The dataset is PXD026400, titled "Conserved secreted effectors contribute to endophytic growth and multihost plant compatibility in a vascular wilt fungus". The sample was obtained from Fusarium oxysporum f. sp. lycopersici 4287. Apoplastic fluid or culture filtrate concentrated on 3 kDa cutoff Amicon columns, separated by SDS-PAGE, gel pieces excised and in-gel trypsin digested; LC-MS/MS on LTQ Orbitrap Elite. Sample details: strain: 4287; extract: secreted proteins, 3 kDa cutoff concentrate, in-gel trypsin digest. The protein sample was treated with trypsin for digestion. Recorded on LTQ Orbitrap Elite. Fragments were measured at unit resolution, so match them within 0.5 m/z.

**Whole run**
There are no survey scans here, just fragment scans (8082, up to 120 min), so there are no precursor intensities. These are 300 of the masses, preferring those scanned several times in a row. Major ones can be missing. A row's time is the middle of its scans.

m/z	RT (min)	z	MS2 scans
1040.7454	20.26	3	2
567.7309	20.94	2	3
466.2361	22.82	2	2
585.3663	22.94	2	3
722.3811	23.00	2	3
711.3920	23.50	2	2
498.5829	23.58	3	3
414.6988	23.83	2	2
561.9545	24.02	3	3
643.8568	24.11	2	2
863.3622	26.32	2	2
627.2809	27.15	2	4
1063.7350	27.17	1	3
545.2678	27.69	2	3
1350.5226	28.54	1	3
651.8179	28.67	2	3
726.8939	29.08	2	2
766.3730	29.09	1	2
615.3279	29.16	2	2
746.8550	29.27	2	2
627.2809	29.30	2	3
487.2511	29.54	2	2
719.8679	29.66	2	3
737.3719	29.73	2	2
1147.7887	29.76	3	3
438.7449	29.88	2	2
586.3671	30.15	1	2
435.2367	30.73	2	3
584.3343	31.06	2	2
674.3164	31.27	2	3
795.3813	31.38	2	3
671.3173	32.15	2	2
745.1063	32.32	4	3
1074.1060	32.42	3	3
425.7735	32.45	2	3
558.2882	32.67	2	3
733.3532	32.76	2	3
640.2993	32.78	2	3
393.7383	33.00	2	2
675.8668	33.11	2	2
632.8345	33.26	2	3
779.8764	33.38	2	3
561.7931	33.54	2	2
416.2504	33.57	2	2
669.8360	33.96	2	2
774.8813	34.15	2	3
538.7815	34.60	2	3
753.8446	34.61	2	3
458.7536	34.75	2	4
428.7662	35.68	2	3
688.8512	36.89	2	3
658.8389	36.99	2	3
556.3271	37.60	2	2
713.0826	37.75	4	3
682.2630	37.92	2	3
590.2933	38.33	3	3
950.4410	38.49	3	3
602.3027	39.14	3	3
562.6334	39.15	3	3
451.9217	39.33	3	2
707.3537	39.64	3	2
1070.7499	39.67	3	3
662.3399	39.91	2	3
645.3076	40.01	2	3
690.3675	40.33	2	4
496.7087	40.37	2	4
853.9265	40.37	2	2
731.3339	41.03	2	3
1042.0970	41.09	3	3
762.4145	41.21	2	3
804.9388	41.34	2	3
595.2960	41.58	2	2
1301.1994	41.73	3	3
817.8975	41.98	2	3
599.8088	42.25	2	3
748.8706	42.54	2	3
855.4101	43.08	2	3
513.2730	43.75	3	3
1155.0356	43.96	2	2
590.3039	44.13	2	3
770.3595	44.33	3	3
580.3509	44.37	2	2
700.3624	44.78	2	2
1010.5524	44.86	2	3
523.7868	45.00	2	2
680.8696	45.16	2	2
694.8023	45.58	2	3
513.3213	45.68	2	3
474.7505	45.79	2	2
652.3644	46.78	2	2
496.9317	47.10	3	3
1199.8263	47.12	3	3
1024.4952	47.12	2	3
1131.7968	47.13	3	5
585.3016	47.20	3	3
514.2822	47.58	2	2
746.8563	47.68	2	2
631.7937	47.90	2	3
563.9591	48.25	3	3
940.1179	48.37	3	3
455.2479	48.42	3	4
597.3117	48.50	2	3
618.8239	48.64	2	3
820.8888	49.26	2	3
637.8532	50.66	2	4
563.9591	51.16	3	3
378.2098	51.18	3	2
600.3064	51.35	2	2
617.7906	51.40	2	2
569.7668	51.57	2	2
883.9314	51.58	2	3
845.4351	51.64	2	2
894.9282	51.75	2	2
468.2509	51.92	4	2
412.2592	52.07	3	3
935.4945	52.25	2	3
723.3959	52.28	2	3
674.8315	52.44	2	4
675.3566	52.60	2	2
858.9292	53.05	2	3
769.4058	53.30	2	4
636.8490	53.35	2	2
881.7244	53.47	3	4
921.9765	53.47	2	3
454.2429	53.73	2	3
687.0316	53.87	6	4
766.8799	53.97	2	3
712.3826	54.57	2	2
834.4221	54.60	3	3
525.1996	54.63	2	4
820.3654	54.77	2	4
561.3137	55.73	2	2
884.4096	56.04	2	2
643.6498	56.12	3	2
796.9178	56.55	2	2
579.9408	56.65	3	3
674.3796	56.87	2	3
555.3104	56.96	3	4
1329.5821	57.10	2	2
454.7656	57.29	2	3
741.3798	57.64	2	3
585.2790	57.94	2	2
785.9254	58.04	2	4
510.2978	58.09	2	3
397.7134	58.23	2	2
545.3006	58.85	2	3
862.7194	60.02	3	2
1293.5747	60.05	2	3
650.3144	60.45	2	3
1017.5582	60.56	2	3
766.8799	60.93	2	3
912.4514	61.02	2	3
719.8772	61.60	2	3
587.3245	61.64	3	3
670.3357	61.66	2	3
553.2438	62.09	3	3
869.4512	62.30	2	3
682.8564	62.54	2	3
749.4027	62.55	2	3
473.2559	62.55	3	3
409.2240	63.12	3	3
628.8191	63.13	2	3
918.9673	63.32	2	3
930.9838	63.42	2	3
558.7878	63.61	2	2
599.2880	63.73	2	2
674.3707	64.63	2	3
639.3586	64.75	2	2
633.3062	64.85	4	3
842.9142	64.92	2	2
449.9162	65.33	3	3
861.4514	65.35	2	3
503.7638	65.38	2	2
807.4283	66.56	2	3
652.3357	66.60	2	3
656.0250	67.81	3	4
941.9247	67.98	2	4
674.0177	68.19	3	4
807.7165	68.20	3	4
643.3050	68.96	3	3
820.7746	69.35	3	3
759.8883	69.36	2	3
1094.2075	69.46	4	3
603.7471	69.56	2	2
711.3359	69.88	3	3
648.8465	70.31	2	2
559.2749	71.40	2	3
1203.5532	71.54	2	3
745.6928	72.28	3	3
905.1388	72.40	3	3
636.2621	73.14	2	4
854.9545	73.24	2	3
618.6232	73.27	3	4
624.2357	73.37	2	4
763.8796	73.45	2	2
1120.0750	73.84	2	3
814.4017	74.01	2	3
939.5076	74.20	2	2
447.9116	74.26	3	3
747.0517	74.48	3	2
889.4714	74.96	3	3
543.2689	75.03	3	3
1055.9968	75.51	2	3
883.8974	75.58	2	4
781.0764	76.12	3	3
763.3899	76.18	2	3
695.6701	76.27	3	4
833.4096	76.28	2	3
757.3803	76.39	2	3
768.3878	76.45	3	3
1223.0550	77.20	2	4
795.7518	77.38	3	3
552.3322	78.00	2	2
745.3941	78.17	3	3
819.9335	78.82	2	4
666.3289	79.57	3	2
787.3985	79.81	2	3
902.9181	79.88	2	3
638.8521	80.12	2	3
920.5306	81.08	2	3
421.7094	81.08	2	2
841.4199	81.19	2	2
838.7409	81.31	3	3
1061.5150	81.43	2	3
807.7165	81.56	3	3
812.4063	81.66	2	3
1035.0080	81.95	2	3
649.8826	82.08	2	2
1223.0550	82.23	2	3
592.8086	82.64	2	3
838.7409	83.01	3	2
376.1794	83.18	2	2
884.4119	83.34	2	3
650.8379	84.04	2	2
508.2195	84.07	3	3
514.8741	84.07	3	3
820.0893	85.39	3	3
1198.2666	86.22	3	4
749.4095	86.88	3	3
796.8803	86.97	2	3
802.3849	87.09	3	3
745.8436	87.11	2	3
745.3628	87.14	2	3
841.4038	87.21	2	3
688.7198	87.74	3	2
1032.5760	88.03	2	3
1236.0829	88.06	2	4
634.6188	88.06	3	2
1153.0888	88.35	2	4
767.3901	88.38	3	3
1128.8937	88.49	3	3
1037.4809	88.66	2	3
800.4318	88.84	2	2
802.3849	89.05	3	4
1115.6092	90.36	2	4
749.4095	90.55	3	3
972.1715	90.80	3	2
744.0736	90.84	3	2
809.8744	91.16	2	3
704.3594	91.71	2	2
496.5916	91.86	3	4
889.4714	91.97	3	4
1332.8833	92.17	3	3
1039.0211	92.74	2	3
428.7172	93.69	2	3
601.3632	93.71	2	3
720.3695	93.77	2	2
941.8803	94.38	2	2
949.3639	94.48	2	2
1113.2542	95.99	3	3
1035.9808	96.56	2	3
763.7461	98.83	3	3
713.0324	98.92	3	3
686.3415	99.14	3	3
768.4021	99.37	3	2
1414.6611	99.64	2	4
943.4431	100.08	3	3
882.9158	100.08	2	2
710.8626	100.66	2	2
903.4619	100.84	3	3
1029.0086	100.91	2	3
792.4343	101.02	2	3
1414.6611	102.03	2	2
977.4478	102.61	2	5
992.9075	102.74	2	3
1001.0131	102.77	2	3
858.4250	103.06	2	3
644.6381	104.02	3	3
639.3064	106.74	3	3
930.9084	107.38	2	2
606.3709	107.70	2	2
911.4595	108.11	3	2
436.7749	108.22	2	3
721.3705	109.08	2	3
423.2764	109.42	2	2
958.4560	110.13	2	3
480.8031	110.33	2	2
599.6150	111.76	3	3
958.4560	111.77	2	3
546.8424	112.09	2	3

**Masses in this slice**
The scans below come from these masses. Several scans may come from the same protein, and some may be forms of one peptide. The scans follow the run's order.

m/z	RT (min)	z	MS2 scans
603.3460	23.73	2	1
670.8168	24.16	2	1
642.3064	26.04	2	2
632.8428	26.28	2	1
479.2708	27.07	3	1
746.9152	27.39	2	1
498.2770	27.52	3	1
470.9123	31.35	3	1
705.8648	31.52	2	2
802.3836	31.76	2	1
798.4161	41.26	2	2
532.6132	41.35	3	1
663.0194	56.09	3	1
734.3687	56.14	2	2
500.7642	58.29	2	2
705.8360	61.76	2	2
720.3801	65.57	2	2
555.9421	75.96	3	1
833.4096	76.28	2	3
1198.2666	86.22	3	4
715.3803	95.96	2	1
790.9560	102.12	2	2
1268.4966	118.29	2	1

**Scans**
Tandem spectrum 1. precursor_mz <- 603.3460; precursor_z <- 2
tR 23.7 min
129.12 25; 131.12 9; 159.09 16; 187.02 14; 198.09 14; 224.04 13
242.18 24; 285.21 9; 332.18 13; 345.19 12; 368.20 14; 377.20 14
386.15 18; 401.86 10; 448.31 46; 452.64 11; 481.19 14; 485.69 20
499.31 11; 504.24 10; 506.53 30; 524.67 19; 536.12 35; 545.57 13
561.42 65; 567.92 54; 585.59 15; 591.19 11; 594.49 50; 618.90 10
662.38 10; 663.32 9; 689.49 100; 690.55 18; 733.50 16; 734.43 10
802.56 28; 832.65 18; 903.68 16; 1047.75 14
Call: ASGSTIKIATTR - confident
Peak annotations: y3 = 377.20; y4 = 448.31; y5 = 561.42; y6 = 689.49; y6(2+) = 345.19; y7 = 802.56; y7(2+) = 401.86; y8 = 903.68; y10 = 1047.75; y11(2+) = 567.92; b2 = 159.09; b3-H2O = 198.09; b4-H2O = 285.21; b5-H2O = 386.15; b6-H2O = 499.31; a2 = 131.12; precursor-H2O(2+) = 594.49; y6 13C = 690.55

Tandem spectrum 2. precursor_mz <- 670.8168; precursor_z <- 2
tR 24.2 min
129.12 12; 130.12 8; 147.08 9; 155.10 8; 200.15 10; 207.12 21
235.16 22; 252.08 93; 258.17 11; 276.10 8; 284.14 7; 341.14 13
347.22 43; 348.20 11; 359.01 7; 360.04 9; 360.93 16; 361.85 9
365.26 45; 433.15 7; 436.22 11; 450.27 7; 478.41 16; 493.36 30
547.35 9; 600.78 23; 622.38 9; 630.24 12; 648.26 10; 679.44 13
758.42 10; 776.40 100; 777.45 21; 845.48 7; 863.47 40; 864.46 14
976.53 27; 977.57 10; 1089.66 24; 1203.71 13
Call: HNILSPGEGC(cam)EK - confident
Peak annotations: y1 = 147.08; y2 = 276.10; y3 = 436.22; y4 = 493.36; y5 = 622.38; y6 = 679.44; y7 = 776.40; y8 = 863.47; y9 = 976.53; y10 = 1089.66; y11 = 1203.71; b2 = 252.08; b3 = 365.26; b4 = 478.41; y1-H2O = 129.12; y2-H2O = 258.17; y7-H2O = 758.42; y8-H2O = 845.48; b2-NH3 = 235.16; b3-H2O = 347.22; b5-H2O = 547.35; a4 = 450.27; y7 13C = 777.45; y8 13C = 864.46; y9 13C = 977.57

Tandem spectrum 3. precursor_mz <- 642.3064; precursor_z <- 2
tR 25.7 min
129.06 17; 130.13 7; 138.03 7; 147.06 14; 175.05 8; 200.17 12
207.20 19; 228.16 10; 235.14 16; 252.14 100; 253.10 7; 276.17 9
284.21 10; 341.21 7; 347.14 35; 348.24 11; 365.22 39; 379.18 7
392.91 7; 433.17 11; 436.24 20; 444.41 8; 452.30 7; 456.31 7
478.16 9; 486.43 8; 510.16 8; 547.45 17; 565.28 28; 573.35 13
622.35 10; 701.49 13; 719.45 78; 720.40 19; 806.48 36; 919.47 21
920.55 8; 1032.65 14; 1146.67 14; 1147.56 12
Relative to scan 2, the neutral mass is about 57.02 Da lighter. Recurring here: that scan's b2, b3, y1 and y2. Shifted by that mass: scan 2's y3 to 379.18, y4 to 436.24, y6 to 622.35, y8 to 806.48, y9 to 919.47.
Call: HNILSPGEGCEK - confident
Peak annotations: y1 = 147.06; y2 = 276.17; y3 = 379.18; y4 = 436.24; y6 = 622.35; y8 = 806.48; y9 = 919.47; y10 = 1032.65; y11 = 1146.67; b2 = 252.14; b3 = 365.22; y1-H2O = 129.06; b2-NH3 = 235.14; b3-H2O = 347.14; b5-H2O = 547.45; b7-H2O = 701.49; b9-H2O(2+) = 444.41; y5 or b5 = 565.28; y7 or b7 = 719.45; y9 13C = 920.55; y11 13C = 1147.56

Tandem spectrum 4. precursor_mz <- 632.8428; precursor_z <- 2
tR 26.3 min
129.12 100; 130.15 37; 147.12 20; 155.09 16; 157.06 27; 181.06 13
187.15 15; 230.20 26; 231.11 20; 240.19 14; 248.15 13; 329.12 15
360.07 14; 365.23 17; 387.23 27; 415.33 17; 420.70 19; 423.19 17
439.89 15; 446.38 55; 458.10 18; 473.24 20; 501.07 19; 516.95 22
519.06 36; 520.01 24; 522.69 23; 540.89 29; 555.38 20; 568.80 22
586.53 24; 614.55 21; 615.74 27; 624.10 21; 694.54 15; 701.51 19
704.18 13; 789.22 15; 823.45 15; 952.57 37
Call: AIKEEFTPTTK - confident
Peak annotations: y1 = 147.12; y2 = 248.15; y4 = 446.38; y6 = 694.54; y7 = 823.45; y8 = 952.57; y9(2+) = 540.89; y1-H2O = 129.12; y2-H2O = 230.20; b6-NH3 = 701.51; a2 = 157.06; precursor-H2O(2+) = 624.10

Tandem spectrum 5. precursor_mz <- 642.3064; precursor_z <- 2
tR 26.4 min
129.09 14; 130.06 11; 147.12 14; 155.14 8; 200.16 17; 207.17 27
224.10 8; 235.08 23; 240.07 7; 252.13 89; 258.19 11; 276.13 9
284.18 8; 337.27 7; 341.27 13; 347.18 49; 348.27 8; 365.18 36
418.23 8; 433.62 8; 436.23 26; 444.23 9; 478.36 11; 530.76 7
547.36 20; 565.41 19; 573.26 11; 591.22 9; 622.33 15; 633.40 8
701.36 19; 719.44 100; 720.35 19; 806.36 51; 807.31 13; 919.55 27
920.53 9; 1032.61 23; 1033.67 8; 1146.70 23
Same precursor as scan 3. Shared peaks include that scan's y1, y2, y4, y6, y8, y9, y10 and y11.
Call: HNILSPGEGCEK - confident
Peak annotations: y1 = 147.12; y2 = 276.13; y4 = 436.23; y6 = 622.33; y8 = 806.36; y9 = 919.55; y10 = 1032.61; y11 = 1146.70; b2 = 252.13; b3 = 365.18; b4 = 478.36; b5 = 565.41; y1-H2O = 129.09; y2-H2O = 258.19; y4-H2O = 418.23; b2-NH3 = 235.08; b3-H2O = 347.18; b5-H2O = 547.36; a2 = 224.10; a3 = 337.27; y7-H2O or b7-H2O = 701.36; y7 or b7 = 719.44; precursor-H2O(2+) = 633.40; y8 13C = 807.31; y9 13C = 920.53; y10 13C = 1033.67

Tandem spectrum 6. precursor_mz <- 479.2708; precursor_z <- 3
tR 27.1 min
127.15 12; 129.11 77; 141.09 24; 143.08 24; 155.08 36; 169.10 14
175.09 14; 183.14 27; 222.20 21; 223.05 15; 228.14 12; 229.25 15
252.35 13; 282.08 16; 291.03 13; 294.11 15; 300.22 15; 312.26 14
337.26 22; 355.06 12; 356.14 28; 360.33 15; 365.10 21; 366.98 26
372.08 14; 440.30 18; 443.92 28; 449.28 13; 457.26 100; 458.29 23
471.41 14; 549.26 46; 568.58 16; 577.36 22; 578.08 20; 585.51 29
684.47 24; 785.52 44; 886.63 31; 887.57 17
Call: GGAPGPLTTVKPGQR - confident
Peak annotations: y1 = 175.09; y3 = 360.33; y4 = 457.26; y4(2+) = 229.25; y5 = 585.51; y6 = 684.47; y7 = 785.52; y8 = 886.63; y8(2+) = 443.92; y10(2+) = 549.26; y11(2+) = 577.36; y4-NH3 = 440.30; a5 = 312.26; y4 13C = 458.29; y8 13C = 887.57

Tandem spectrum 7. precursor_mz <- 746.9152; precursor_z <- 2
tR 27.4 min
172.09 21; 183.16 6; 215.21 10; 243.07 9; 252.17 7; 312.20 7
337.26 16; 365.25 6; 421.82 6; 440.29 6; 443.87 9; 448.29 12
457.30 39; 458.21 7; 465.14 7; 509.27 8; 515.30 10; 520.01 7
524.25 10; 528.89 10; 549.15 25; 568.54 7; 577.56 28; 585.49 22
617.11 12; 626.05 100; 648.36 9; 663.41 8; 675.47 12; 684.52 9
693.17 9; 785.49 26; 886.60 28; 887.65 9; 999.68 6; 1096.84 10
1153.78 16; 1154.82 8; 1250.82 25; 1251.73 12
Compared with scan 6, this peptide measures about 57.03 Da heavier. The peaks in common include that scan's y4, y5, y6, y7, y8, y8(2+), y10(2+) and y11(2+).
Call: GGGAPGPLTTVKPGQR - confident
Peak annotations: y4 = 457.30; y5 = 585.49; y6 = 684.52; y7 = 785.49; y8 = 886.60; y8(2+) = 443.87; y9 = 999.68; y10 = 1096.84; y10(2+) = 549.15; y11 = 1153.78; y11(2+) = 577.56; y12 = 1250.82; y12(2+) = 626.05; b3 = 172.09; b4 = 243.07; y4-NH3 = 440.29; y12-H2O(2+) = 617.11; a4 = 215.21; a5 = 312.20; y4 13C = 458.21; y8 13C = 887.65; y11 13C = 1154.82; y12 13C = 1251.73

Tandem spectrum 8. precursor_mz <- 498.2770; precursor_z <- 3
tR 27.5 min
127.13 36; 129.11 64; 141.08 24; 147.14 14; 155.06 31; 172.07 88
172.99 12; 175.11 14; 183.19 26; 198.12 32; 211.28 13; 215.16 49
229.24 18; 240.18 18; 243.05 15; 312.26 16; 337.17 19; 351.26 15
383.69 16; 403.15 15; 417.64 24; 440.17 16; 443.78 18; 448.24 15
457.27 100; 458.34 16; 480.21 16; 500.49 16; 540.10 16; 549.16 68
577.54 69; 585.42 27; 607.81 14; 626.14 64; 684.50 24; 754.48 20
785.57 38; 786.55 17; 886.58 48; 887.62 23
Same neutral mass as scan 7, at another charge and at about the same time. The peaks in common include scan 7's y5, y6, y7, y8, y8(2+), y10(2+), y11(2+) and y12(2+).
Call: GGGAPGPLTTVKPGQR - confident
Peak annotations: y1 = 175.11; y4 = 457.27; y4(2+) = 229.24; y5 = 585.42; y6 = 684.50; y7 = 785.57; y8 = 886.58; y8(2+) = 443.78; y9(2+) = 500.49; y10(2+) = 549.16; y11(2+) = 577.54; y12(2+) = 626.14; y12(3+) = 417.64; b3 = 172.07; b4 = 243.05; y10-H2O(2+) = 540.10; a4 = 215.16; a5 = 312.26; y4 13C = 458.34; y7 13C = 786.55; y8 13C = 887.62

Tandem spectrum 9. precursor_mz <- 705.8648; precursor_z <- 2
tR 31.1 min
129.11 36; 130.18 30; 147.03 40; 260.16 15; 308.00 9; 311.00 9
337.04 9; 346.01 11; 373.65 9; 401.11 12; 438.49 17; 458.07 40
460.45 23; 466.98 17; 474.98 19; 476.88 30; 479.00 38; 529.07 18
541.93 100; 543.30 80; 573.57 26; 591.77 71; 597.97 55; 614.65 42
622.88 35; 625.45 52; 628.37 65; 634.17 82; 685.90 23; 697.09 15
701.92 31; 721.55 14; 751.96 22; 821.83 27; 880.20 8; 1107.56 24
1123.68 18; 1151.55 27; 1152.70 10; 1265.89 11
Call: FSEDLRASGSTIK - probable
Peak annotations: y1 = 147.03; y2 = 260.16; y9(2+) = 466.98; b4 = 479.00; b11 = 1151.55; y1-H2O = 129.11; b3-H2O = 346.01; y8-H2O(2+) or b7-H2O(2+) = 401.11; precursor-H2O(2+) = 697.09; b11 13C = 1152.70

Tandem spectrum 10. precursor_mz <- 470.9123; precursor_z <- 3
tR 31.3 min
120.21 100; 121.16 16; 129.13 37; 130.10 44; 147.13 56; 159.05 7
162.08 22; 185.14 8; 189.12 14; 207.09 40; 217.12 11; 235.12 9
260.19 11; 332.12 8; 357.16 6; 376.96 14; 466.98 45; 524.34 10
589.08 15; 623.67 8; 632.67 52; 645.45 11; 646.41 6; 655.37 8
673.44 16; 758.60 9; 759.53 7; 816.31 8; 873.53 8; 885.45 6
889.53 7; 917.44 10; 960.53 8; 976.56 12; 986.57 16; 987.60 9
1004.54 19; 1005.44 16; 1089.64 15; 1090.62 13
Same neutral mass as scan 9, at another charge and at about the same time. Recurring here: that scan's y1, y2 and y9(2+).
Call: FSEDLRASGSTIK - confident
Peak annotations: y1 = 147.13; y2 = 260.19; y7(2+) = 332.12; y9(2+) = 466.98; y10(2+) = 524.34; y11(2+) = 589.08; b2 = 235.12; y1-H2O = 129.13; y1-NH3 = 130.10; y7-H2O = 645.45; b2-H2O = 217.12; b8-NH3 = 889.53; a2 = 207.09; y12(2+) or b12(2+) = 632.67; immonium F = 120.21

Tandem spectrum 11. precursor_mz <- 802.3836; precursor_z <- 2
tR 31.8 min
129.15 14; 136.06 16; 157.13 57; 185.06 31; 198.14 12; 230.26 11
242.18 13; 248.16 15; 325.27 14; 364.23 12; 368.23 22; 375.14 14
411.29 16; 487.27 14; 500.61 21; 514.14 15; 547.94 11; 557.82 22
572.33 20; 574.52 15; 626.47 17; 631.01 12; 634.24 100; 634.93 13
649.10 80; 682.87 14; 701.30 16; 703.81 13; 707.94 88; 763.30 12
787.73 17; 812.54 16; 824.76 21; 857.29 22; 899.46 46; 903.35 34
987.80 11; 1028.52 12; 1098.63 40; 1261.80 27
Call: AIGTYAQSGESQYTK - confident
Peak annotations: y2 = 248.16; y3 = 411.29; y5 = 626.47; y7 = 812.54; y8 = 899.46; y10 = 1098.63; y11 = 1261.80; b2 = 185.06; b3 = 242.18; y1-H2O = 129.15; y2-H2O = 230.26; b4-H2O = 325.27; a2 = 157.13; immonium Y = 136.06

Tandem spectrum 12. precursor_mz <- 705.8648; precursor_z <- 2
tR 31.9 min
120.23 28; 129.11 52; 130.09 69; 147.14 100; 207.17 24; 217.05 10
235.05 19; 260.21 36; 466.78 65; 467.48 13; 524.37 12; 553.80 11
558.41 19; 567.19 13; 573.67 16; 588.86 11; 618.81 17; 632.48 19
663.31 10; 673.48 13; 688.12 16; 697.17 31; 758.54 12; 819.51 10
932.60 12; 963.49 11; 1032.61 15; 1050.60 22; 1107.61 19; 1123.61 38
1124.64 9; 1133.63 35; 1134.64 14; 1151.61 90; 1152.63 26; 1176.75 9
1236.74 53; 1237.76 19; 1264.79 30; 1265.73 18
Same precursor as scan 9. Recurring here: scan 9's b11, y1, y2 and y9(2+).
Call: FSEDLRASGSTIK - confident
Peak annotations: y1 = 147.14; y2 = 260.21; y7 = 663.31; y9 = 932.60; y9(2+) = 466.78; y10(2+) = 524.37; y11 = 1176.75; y11(2+) = 588.86; y12(2+) = 632.48; b2 = 235.05; b9 = 963.49; b10 = 1050.60; b11 = 1151.61; b12 = 1264.79; y1-H2O = 129.11; y1-NH3 = 130.09; b2-H2O = 217.05; b10-H2O = 1032.61; b11-H2O = 1133.63; a2 = 207.17; y8 or b7 = 819.51; precursor-H2O(2+) = 697.17; b11 13C = 1152.63; b12 13C = 1265.73

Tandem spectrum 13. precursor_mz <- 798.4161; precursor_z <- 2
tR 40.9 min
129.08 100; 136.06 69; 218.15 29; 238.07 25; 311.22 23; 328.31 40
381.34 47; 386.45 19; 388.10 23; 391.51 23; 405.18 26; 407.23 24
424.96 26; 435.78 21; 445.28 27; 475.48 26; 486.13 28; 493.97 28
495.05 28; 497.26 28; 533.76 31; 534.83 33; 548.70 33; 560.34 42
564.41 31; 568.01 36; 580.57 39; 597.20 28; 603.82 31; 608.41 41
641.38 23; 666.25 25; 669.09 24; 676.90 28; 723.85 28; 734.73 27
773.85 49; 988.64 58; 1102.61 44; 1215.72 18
Call: KVYGC(cam)PSPVNLYAK - confident
Peak annotations: y2 = 218.15; y3 = 381.34; y9 = 988.64; y13(2+) = 734.73; b3 = 391.51; b8(2+) = 445.28; b10 = 1102.61; b11 = 1215.72; y1-H2O = 129.08; y5 or b5 = 608.41; immonium Y = 136.06

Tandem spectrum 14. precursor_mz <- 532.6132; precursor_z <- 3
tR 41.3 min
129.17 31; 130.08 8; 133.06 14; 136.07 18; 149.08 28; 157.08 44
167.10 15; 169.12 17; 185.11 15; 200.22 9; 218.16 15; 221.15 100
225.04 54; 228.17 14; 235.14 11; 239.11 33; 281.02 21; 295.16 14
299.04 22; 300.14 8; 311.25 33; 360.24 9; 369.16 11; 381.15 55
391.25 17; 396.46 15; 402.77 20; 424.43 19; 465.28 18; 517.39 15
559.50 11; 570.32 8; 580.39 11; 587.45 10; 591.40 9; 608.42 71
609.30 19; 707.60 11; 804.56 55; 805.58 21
The same neutral mass as scan 13, in a different charge state and at about the same time. The peaks in common include scan 13's b3, y2 and y3.
Call: KVYGC(cam)PSPVNLYAK - confident
Peak annotations: y2 = 218.16; y3 = 381.15; y5 = 608.42; y7 = 804.56; y7(2+) = 402.77; b2 = 228.17; b3 = 391.25; b4(2+) = 225.04; y1-H2O = 129.17; y5-NH3 = 591.40; a2 or y2-H2O = 200.22; immonium Y = 136.07; y5 13C = 609.30; y7 13C = 805.58

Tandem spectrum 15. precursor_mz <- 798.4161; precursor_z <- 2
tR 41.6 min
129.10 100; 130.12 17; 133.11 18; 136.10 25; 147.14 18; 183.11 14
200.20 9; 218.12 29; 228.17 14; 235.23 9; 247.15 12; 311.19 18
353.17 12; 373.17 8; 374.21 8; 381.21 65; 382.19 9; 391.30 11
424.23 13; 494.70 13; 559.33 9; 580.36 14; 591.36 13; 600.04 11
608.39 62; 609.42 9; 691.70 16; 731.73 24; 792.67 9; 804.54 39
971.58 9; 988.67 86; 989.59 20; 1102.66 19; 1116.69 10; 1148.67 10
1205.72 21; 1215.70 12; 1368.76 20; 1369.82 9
The same precursor as scan 13. Shared peaks include scan 13's b3, b10, b11, y2, y3 and y9.
Call: KVYGC(cam)PSPVNLYAK - confident
Peak annotations: y1 = 147.14; y2 = 218.12; y3 = 381.21; y7 = 804.54; y9 = 988.67; y10 = 1148.67; y11 = 1205.72; y12 = 1368.76; b2 = 228.17; b3 = 391.30; b10 = 1102.66; b11 = 1215.70; y1-H2O = 129.10; b3-H2O = 373.17; a5 = 580.36; y2-H2O or a2 = 200.20; b5-NH3 or y5-NH3 = 591.36; y5 or b5 = 608.39; b9-NH3 or y9-NH3 = 971.58; immonium Y = 136.10; y3 13C = 382.19; y9 13C = 989.59; y12 13C = 1369.82

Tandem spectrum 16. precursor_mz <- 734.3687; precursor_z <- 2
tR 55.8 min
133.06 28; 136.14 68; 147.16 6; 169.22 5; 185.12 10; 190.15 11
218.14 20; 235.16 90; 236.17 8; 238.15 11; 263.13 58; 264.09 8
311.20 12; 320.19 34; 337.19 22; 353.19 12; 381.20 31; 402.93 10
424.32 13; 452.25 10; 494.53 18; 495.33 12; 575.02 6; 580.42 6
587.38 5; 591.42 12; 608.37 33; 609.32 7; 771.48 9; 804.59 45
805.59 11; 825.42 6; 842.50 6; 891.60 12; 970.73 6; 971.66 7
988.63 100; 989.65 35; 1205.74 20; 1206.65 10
Relative to scan 13, this peptide measures about 128.09 Da lighter. Shared peaks include that scan's y2, y3 and y9. Moved by the same mass: scan 13's b3 to 263.13 (b2 here).
Call: VYGC(cam)PSPVNLYAK - confident
Peak annotations: y1 = 147.16; y2 = 218.14; y3 = 381.20; y4 = 494.53; y5 = 608.37; y7 = 804.59; y7(2+) = 402.93; y8 = 891.60; y9 = 988.63; y10(2+) = 575.02; y11 = 1205.74; b2 = 263.13; b3 = 320.19; y5-NH3 = 591.42; y9-H2O = 970.73; y9-NH3 = 971.66; b8-H2O = 842.50; a2 = 235.16; a4 = 452.25; immonium Y = 136.14; y5 13C = 609.32; y7 13C = 805.59; y9 13C = 989.65; y11 13C = 1206.65

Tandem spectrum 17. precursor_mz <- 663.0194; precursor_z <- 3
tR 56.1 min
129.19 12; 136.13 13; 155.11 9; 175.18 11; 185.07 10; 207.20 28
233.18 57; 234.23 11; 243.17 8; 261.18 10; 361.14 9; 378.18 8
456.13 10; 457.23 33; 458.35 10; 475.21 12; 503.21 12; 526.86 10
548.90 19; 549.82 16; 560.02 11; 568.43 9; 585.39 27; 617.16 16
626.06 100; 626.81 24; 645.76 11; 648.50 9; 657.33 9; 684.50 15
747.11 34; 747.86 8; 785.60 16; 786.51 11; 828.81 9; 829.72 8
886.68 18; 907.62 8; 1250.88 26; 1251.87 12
Against scan 7, the neutral mass is about 494.22 Da heavier. Shared peaks include scan 7's y4, y5, y6, y7, y8, y10(2+), y12 and y12(2+).
Call: SFPYGGGAPGPLTTVKPGQR - confident
Peak annotations: y1 = 175.18; y4 = 457.23; y5 = 585.39; y6 = 684.50; y7 = 785.60; y8 = 886.68; y10(2+) = 548.90; y12 = 1250.88; y12(2+) = 626.06; y16(2+) = 747.11; y17(2+) = 828.81; y12-H2O(2+) = 617.16; a2 = 207.20; y5-NH3 or y11-H2O(2+) = 568.43; precursor-H2O(3+) = 657.33; immonium Y = 136.13; y4 13C = 458.35; y12 13C = 1251.87

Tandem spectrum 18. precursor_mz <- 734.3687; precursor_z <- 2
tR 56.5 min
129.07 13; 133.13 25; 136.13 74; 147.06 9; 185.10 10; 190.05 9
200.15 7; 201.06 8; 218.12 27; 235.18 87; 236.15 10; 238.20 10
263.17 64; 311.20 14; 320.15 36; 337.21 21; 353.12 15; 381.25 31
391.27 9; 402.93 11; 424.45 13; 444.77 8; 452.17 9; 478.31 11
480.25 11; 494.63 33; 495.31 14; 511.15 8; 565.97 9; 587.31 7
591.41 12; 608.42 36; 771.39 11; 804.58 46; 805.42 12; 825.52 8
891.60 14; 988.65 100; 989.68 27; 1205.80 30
Same precursor as scan 16. Recurring here: scan 16's y2, y3, y5, y7, y7(2+), y8, y9 and y11.
Call: VYGC(cam)PSPVNLYAK - confident
Peak annotations: y1 = 147.06; y2 = 218.12; y3 = 381.25; y5 = 608.42; y7 = 804.58; y7(2+) = 402.93; y8 = 891.60; y9 = 988.65; y11 = 1205.80; b2 = 263.17; b3 = 320.15; b4 = 480.25; y2-H2O = 200.15; y5-NH3 = 591.41; y10-H2O(2+) = 565.97; a2 = 235.18; immonium Y = 136.13; y7 13C = 805.42; y9 13C = 989.68

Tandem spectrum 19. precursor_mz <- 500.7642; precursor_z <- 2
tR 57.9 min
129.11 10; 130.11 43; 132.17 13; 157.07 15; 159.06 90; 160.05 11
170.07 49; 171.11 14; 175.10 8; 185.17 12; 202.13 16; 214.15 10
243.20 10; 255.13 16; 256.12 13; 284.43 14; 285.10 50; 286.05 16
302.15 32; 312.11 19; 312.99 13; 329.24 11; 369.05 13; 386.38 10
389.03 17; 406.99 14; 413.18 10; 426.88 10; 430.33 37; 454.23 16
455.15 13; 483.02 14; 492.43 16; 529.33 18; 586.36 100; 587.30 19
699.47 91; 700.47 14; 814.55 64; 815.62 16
Call: WDIGVTGPR - confident
Peak annotations: y1 = 175.10; y3 = 329.24; y4 = 430.33; y5 = 529.33; y6 = 586.36; y7 = 699.47; y8 = 814.55; b2 = 302.15; y1-H2O = 157.07; b4-H2O = 454.23; y6 13C = 587.30; y7 13C = 700.47; y8 13C = 815.62

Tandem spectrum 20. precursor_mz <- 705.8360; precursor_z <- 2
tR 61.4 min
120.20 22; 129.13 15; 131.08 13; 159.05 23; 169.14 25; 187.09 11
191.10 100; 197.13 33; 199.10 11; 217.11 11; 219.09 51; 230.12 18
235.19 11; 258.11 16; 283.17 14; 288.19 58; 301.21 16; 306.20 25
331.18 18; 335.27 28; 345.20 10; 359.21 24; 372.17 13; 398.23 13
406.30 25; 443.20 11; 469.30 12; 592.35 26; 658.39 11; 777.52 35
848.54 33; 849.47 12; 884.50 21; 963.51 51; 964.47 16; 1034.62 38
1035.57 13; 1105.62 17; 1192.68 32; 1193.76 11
Call: AFSAADAANWASTK - confident
Peak annotations: y3 = 335.27; y4 = 406.30; y5 = 592.35; y7 = 777.52; y8 = 848.54; y9 = 963.51; y10 = 1034.62; y11 = 1105.62; y12 = 1192.68; b2 = 219.09; b3 = 306.20; y1-H2O = 129.13; b3-H2O = 288.19; b4-H2O = 359.21; a2 = 191.10; immonium F = 120.20; immonium W = 159.05; y8 13C = 849.47; y9 13C = 964.47; y10 13C = 1035.57; y12 13C = 1193.76

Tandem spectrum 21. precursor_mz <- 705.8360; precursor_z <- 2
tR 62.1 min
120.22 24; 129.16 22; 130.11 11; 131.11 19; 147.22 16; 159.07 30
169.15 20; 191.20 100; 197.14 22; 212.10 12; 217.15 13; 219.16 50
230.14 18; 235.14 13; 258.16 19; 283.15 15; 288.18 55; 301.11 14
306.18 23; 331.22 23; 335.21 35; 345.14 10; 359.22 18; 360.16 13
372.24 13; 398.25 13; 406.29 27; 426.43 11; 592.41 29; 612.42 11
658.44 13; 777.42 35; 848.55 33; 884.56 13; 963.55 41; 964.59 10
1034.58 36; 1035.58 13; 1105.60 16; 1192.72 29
The same precursor as scan 20. Shared peaks include that scan's y4, y5, y7, y8, y9, y10, y11 and y12.
Call: AFSAADAANWASTK - confident
Peak annotations: y1 = 147.22; y3 = 335.21; y4 = 406.29; y5 = 592.41; y7 = 777.42; y8 = 848.55; y9 = 963.55; y10 = 1034.58; y11 = 1105.60; y12 = 1192.72; b2 = 219.16; b3 = 306.18; y1-H2O = 129.16; y2-H2O = 230.14; b3-H2O = 288.18; b4-H2O = 359.22; a2 = 191.20; immonium F = 120.22; immonium W = 159.07; y9 13C = 964.59; y10 13C = 1035.58

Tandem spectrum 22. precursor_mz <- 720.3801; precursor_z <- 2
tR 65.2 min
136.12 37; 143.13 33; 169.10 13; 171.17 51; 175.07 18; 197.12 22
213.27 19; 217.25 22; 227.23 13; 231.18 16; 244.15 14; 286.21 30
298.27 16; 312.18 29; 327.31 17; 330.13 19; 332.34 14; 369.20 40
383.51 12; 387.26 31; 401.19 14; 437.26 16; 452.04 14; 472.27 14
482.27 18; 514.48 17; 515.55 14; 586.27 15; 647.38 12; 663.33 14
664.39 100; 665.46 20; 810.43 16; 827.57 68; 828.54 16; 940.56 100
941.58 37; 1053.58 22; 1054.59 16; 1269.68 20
Call: AVDTILYPAGTYR - confident
Peak annotations: y1 = 175.07; y6 = 664.39; y7 = 827.57; y8 = 940.56; y9 = 1053.58; y11 = 1269.68; b2 = 171.17; b3 = 286.21; b4 = 387.26; y6-NH3 = 647.38; y7-NH3 = 810.43; b4-H2O = 369.20; b5-H2O = 482.27; a2 = 143.13; a5 = 472.27; immonium Y = 136.12; y6 13C = 665.46; y7 13C = 828.54; y8 13C = 941.58; y9 13C = 1054.59

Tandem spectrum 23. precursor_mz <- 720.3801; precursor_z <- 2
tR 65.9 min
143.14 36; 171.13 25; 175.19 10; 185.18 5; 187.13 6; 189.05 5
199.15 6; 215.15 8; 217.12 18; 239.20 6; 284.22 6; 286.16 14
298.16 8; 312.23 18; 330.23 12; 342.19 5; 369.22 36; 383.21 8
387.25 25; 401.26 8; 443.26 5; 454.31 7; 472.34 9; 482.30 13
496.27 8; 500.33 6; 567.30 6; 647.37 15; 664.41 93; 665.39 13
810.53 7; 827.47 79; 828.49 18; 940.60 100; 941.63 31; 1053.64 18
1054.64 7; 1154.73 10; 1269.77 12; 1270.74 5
Same precursor as scan 22. The peaks in common include scan 22's b3, b4, y1, y6, y7, y8, y9 and y11.
Call: AVDTILYPAGTYR - confident
Peak annotations: y1 = 175.19; y4 = 496.27; y5 = 567.30; y6 = 664.41; y7 = 827.47; y8 = 940.60; y9 = 1053.64; y10 = 1154.73; y11 = 1269.77; b2 = 171.13; b3 = 286.16; b4 = 387.25; b5 = 500.33; y6-NH3 = 647.37; y7-NH3 = 810.53; b4-H2O = 369.22; b5-H2O = 482.30; a2 = 143.14; a5 = 472.34; y6 13C = 665.39; y7 13C = 828.49; y8 13C = 941.63; y9 13C = 1054.64; y11 13C = 1270.74

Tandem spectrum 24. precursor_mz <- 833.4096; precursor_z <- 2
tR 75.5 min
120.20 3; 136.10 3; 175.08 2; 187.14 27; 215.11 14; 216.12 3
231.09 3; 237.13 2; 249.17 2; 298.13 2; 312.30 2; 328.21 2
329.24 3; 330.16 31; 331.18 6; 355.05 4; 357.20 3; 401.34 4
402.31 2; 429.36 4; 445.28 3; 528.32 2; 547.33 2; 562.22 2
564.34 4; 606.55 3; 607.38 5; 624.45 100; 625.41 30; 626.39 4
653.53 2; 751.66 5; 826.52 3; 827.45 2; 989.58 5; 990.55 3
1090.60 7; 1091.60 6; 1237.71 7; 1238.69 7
Call: TLDVFTYSDPPTGPR - confident
Peak annotations: y1 = 175.08; y3 = 329.24; y6 = 624.45; y8 = 826.52; y9 = 989.58; y10 = 1090.60; y11 = 1237.71; b2 = 215.11; b3 = 330.16; b4 = 429.36; y6-NH3 = 607.38; a2 = 187.14; a4 = 401.34; immonium F = 120.20; immonium Y = 136.10; y6 13C = 625.41; y8 13C = 827.45; y9 13C = 990.55; y10 13C = 1091.60

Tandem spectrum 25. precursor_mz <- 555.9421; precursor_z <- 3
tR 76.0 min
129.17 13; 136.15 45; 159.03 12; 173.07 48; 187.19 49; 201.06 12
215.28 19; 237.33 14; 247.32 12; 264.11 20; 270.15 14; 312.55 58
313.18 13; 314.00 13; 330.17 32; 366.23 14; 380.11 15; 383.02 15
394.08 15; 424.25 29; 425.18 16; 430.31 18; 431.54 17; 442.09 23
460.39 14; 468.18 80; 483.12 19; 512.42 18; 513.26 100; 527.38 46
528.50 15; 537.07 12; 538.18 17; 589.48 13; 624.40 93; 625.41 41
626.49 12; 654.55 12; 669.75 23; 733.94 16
The same neutral mass as scan 24, in a different charge state and at about the same time. The peaks in common include scan 24's b2, b3 and y6.
Call: TLDVFTYSDPPTGPR - probable
Peak annotations: y4 = 430.31; y5 = 527.38; y6 = 624.40; b2 = 215.28; b3 = 330.17; a2 = 187.19; immonium Y = 136.15; y5 13C = 528.50; y6 13C = 625.41

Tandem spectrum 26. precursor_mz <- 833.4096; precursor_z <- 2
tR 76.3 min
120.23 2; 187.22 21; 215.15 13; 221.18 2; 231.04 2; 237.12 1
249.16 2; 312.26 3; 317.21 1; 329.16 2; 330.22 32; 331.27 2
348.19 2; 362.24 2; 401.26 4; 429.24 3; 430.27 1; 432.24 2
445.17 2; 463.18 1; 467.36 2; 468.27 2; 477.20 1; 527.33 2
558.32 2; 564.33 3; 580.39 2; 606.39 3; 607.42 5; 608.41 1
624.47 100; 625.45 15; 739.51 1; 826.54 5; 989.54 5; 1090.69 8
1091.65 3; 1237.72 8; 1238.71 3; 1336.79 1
Same precursor as scan 24. Shared peaks include scan 24's b2, b3, b4, y6, y8, y9, y10 and y11.
Call: TLDVFTYSDPPTGPR - confident
Peak annotations: y5 = 527.33; y6 = 624.47; y8 = 826.54; y9 = 989.54; y10 = 1090.69; y11 = 1237.72; b2 = 215.15; b3 = 330.22; b4 = 429.24; y6-H2O = 606.39; y6-NH3 = 607.42; a2 = 187.22; a4 = 401.26; y6-NH3 13C = 608.41; y6 13C = 625.45; y10 13C = 1091.65; y11 13C = 1238.71

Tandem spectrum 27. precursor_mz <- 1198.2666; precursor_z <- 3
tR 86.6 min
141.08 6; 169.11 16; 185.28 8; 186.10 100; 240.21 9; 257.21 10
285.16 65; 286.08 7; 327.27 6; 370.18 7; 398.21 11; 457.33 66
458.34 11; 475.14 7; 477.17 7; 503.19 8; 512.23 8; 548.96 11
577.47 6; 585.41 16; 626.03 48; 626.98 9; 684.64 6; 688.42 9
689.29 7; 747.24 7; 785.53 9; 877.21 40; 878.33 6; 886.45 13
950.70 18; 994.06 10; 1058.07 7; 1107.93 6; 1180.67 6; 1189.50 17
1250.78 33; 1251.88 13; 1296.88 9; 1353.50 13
Against scan 17, the neutral mass is about 1605.74 Da heavier. The peaks in common include that scan's y5, y6, y7, y8, y10(2+), y12, y12(2+) and y16(2+).
Call: ANVINDC(cam)TNTIYVQSFPYGGGAPGPLTTVKPGQR - confident
Peak annotations: y4 = 457.33; y5 = 585.41; y6 = 684.64; y7 = 785.53; y8 = 886.45; y10(2+) = 548.96; y11(2+) = 577.47; y12 = 1250.78; y12(2+) = 626.03; y16(2+) = 747.24; y18(2+) = 877.21; y19(2+) = 950.70; y20(2+) = 994.06; y21(2+) = 1058.07; y23(2+) = 1189.50; y26(2+) = 1353.50; b2 = 186.10; b3 = 285.16; b4 = 398.21; b5 = 512.23; b2-NH3 = 169.11; a3 = 257.21; a4 = 370.18; y4 13C = 458.34; y12 13C = 1251.88

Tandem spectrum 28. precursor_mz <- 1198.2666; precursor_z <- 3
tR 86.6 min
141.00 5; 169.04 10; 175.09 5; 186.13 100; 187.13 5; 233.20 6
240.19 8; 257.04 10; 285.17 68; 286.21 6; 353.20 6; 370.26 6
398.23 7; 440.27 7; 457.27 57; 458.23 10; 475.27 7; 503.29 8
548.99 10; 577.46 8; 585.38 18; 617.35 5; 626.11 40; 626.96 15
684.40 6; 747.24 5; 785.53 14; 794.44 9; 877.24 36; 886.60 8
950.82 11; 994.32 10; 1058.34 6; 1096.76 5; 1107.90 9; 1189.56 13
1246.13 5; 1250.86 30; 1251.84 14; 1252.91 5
Same precursor as scan 27 and at about the same time. Shared peaks include scan 27's y12, y12(2+), y16(2+), y18(2+), y19(2+), y20(2+), y21(2+) and y23(2+).
Call: ANVINDC(cam)TNTIYVQSFPYGGGAPGPLTTVKPGQR - confident
Peak annotations: y1 = 175.09; y4 = 457.27; y5 = 585.38; y6 = 684.40; y7 = 785.53; y8 = 886.60; y10 = 1096.76; y10(2+) = 548.99; y11(2+) = 577.46; y12 = 1250.86; y12(2+) = 626.11; y16(2+) = 747.24; y18(2+) = 877.24; y19(2+) = 950.82; y20(2+) = 994.32; y21(2+) = 1058.34; y23(2+) = 1189.56; y24(2+) = 1246.13; b2 = 186.13; b3 = 285.17; b4 = 398.23; y4-NH3 = 440.27; b2-NH3 = 169.04; a4 = 370.26; y22(2+) or b20(2+) = 1107.90; y4 13C = 458.23; y12 13C = 1251.84

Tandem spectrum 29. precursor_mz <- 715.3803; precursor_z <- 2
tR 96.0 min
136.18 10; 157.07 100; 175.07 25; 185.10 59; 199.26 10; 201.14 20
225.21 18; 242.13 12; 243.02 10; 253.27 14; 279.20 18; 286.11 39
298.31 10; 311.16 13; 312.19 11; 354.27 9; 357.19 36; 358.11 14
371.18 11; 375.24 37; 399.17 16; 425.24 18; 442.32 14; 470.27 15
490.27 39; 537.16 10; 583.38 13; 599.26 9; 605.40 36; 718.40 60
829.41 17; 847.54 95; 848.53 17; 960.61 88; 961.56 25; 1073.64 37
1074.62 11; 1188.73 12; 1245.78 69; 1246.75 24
Call: ALGDLLELDDTVR - confident
Peak annotations: y1 = 175.07; y3 = 375.24; y4 = 490.27; y5 = 605.40; y6 = 718.40; y7 = 847.54; y8 = 960.61; y9 = 1073.64; y10 = 1188.73; y11 = 1245.78; b2 = 185.10; b3 = 242.13; b4 = 357.19; b5 = 470.27; b6 = 583.38; y7-H2O = 829.41; a2 = 157.07; a5 = 442.32; y7 13C = 848.53; y8 13C = 961.56; y9 13C = 1074.62; y11 13C = 1246.75

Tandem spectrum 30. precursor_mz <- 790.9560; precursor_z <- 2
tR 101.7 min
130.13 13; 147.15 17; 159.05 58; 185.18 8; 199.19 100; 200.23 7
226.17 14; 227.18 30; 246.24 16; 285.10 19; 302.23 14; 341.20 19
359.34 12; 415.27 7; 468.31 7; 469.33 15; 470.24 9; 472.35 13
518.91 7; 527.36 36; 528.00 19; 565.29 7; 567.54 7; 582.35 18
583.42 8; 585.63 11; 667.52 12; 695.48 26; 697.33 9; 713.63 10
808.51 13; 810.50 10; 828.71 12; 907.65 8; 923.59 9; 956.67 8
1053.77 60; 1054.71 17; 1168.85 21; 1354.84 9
Call: IIWDPQDQLLIVK - confident
Peak annotations: y1 = 147.15; y2 = 246.24; y3 = 359.34; y4 = 472.35; y5 = 585.63; y6 = 713.63; y7 = 828.71; y8 = 956.67; y9 = 1053.77; y9(2+) = 527.36; y10 = 1168.85; y11 = 1354.84; b2 = 227.18; y1-NH3 = 130.13; y3-H2O = 341.20; y5-H2O = 567.54; y7-H2O = 810.50; a2 = 199.19; immonium W = 159.05; y9 13C = 1054.71

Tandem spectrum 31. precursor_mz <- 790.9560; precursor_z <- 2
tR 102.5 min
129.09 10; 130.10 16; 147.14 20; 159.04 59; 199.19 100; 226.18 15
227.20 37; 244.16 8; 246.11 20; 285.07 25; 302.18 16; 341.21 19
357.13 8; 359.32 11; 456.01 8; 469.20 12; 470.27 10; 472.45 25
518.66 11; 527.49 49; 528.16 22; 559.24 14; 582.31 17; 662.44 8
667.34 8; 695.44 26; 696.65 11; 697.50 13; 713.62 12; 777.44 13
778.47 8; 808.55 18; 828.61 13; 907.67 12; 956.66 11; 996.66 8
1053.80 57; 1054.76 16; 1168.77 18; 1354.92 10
Same precursor as scan 30. Recurring here: that scan's y4, y6, y7, y8, y9, y9(2+), y10 and y11.
Call: IIWDPQDQLLIVK - confident
Peak annotations: y1 = 147.14; y2 = 246.11; y3 = 359.32; y4 = 472.45; y6 = 713.62; y6(2+) = 357.13; y7 = 828.61; y8 = 956.66; y9 = 1053.80; y9(2+) = 527.49; y10 = 1168.77; y11 = 1354.92; b2 = 227.20; b8 = 996.66; y1-H2O = 129.09; y1-NH3 = 130.10; y3-H2O = 341.21; a2 = 199.19; immonium W = 159.04; y9 13C = 1054.76

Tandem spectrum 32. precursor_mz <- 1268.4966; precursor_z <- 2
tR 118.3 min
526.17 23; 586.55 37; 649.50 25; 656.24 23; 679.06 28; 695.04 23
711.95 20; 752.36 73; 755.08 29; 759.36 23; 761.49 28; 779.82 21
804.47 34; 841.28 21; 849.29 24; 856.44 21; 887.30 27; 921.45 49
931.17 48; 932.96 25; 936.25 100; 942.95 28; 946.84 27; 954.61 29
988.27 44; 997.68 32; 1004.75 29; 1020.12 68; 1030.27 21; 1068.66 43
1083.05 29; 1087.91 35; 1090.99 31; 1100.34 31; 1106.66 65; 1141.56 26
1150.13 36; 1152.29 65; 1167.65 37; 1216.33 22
Call: unassigned

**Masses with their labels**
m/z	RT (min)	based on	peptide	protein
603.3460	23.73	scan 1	ASGSTIKIATTR	Uncharacterized protein (A0A0J9UVX4)
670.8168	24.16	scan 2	HNILSPGEGC(cam)EK	Uncharacterized protein (A0A0J9UVX4)
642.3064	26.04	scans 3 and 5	HNILSPGEGCEK	Uncharacterized protein (A0A0J9UVX4)
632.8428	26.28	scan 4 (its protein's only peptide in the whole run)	AIKEEFTPTTK	Multifunctional fusion protein (A0A0J9U4H4) (rests on one peptide)
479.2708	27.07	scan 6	GGAPGPLTTVKPGQR	Uncharacterized protein (A0A0J9UVX4)
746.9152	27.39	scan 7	GGGAPGPLTTVKPGQR	Uncharacterized protein (A0A0J9UVX4)
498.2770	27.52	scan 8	GGGAPGPLTTVKPGQR	Uncharacterized protein (A0A0J9UVX4)
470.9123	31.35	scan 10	FSEDLRASGSTIK	Uncharacterized protein (A0A0J9UVX4)
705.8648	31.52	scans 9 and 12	FSEDLRASGSTIK	Uncharacterized protein (A0A0J9UVX4)
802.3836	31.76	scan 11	AIGTYAQSGESQYTK	alkaline phosphatase (A0A0J9WH67)
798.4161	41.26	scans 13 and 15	KVYGC(cam)PSPVNLYAK	Uncharacterized protein (A0A0J9UVX4)
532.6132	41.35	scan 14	KVYGC(cam)PSPVNLYAK	Uncharacterized protein (A0A0J9UVX4)
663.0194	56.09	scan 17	SFPYGGGAPGPLTTVKPGQR	Uncharacterized protein (A0A0J9UVX4)
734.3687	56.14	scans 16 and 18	VYGC(cam)PSPVNLYAK	Uncharacterized protein (A0A0J9UVX4)
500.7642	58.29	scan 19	WDIGVTGPR	Ubiquitin 3 binding protein But2 C-terminal domain-containing protein (A0A0J9WD08)
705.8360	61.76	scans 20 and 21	AFSAADAANWASTK	Ubiquitin 3 binding protein But2 C-terminal domain-containing protein (A0A0J9WD08)
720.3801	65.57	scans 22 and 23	AVDTILYPAGTYR	a variant or close relative of Ubiquitin 3 binding protein But2 C-terminal domain-containing protein (A0A0J9WD08)
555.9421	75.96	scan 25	TLDVFTYSDPPTGPR	Ubiquitin 3 binding protein But2 C-terminal domain-containing protein (A0A0J9WD08)
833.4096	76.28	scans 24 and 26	TLDVFTYSDPPTGPR	Ubiquitin 3 binding protein But2 C-terminal domain-containing protein (A0A0J9WD08)
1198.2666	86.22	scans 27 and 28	ANVINDC(cam)TNTIYVQSFPYGGGAPGPLTTVKPGQR	Uncharacterized protein (A0A0J9UVX4)
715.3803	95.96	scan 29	ALGDLLELDDTVR	alkaline phosphatase (A0A0J9WH67)
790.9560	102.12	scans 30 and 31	IIWDPQDQLLIVK	Ubiquitin 3 binding protein But2 C-terminal domain-containing protein (A0A0J9WD08)
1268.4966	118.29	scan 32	unassigned	-

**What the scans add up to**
- Scans 1, 2, 3, 5, 6, 7, 8, 9, 10, 12, 13, 14, 15, 16, 17, 18, 27 and 28: 9 peptides of Uncharacterized protein (FOXG_05607, A0A0J9UVX4). These scans cover residues 22-73, 108-119 and 137-150 of its 154 residues.
- Scans 11 and 29: 2 peptides of alkaline phosphatase (FOXG_01527, A0A0J9WH67). These scans cover residues 453-465 and 515-529 of its 655 residues.
- Scans 19, 20, 21, 22, 23, 24, 25, 26, 30 and 31: 5 peptides of Ubiquitin 3 binding protein But2 C-terminal domain-containing protein (FOXG_17698, A0A0J9WD08) or of its close relatives.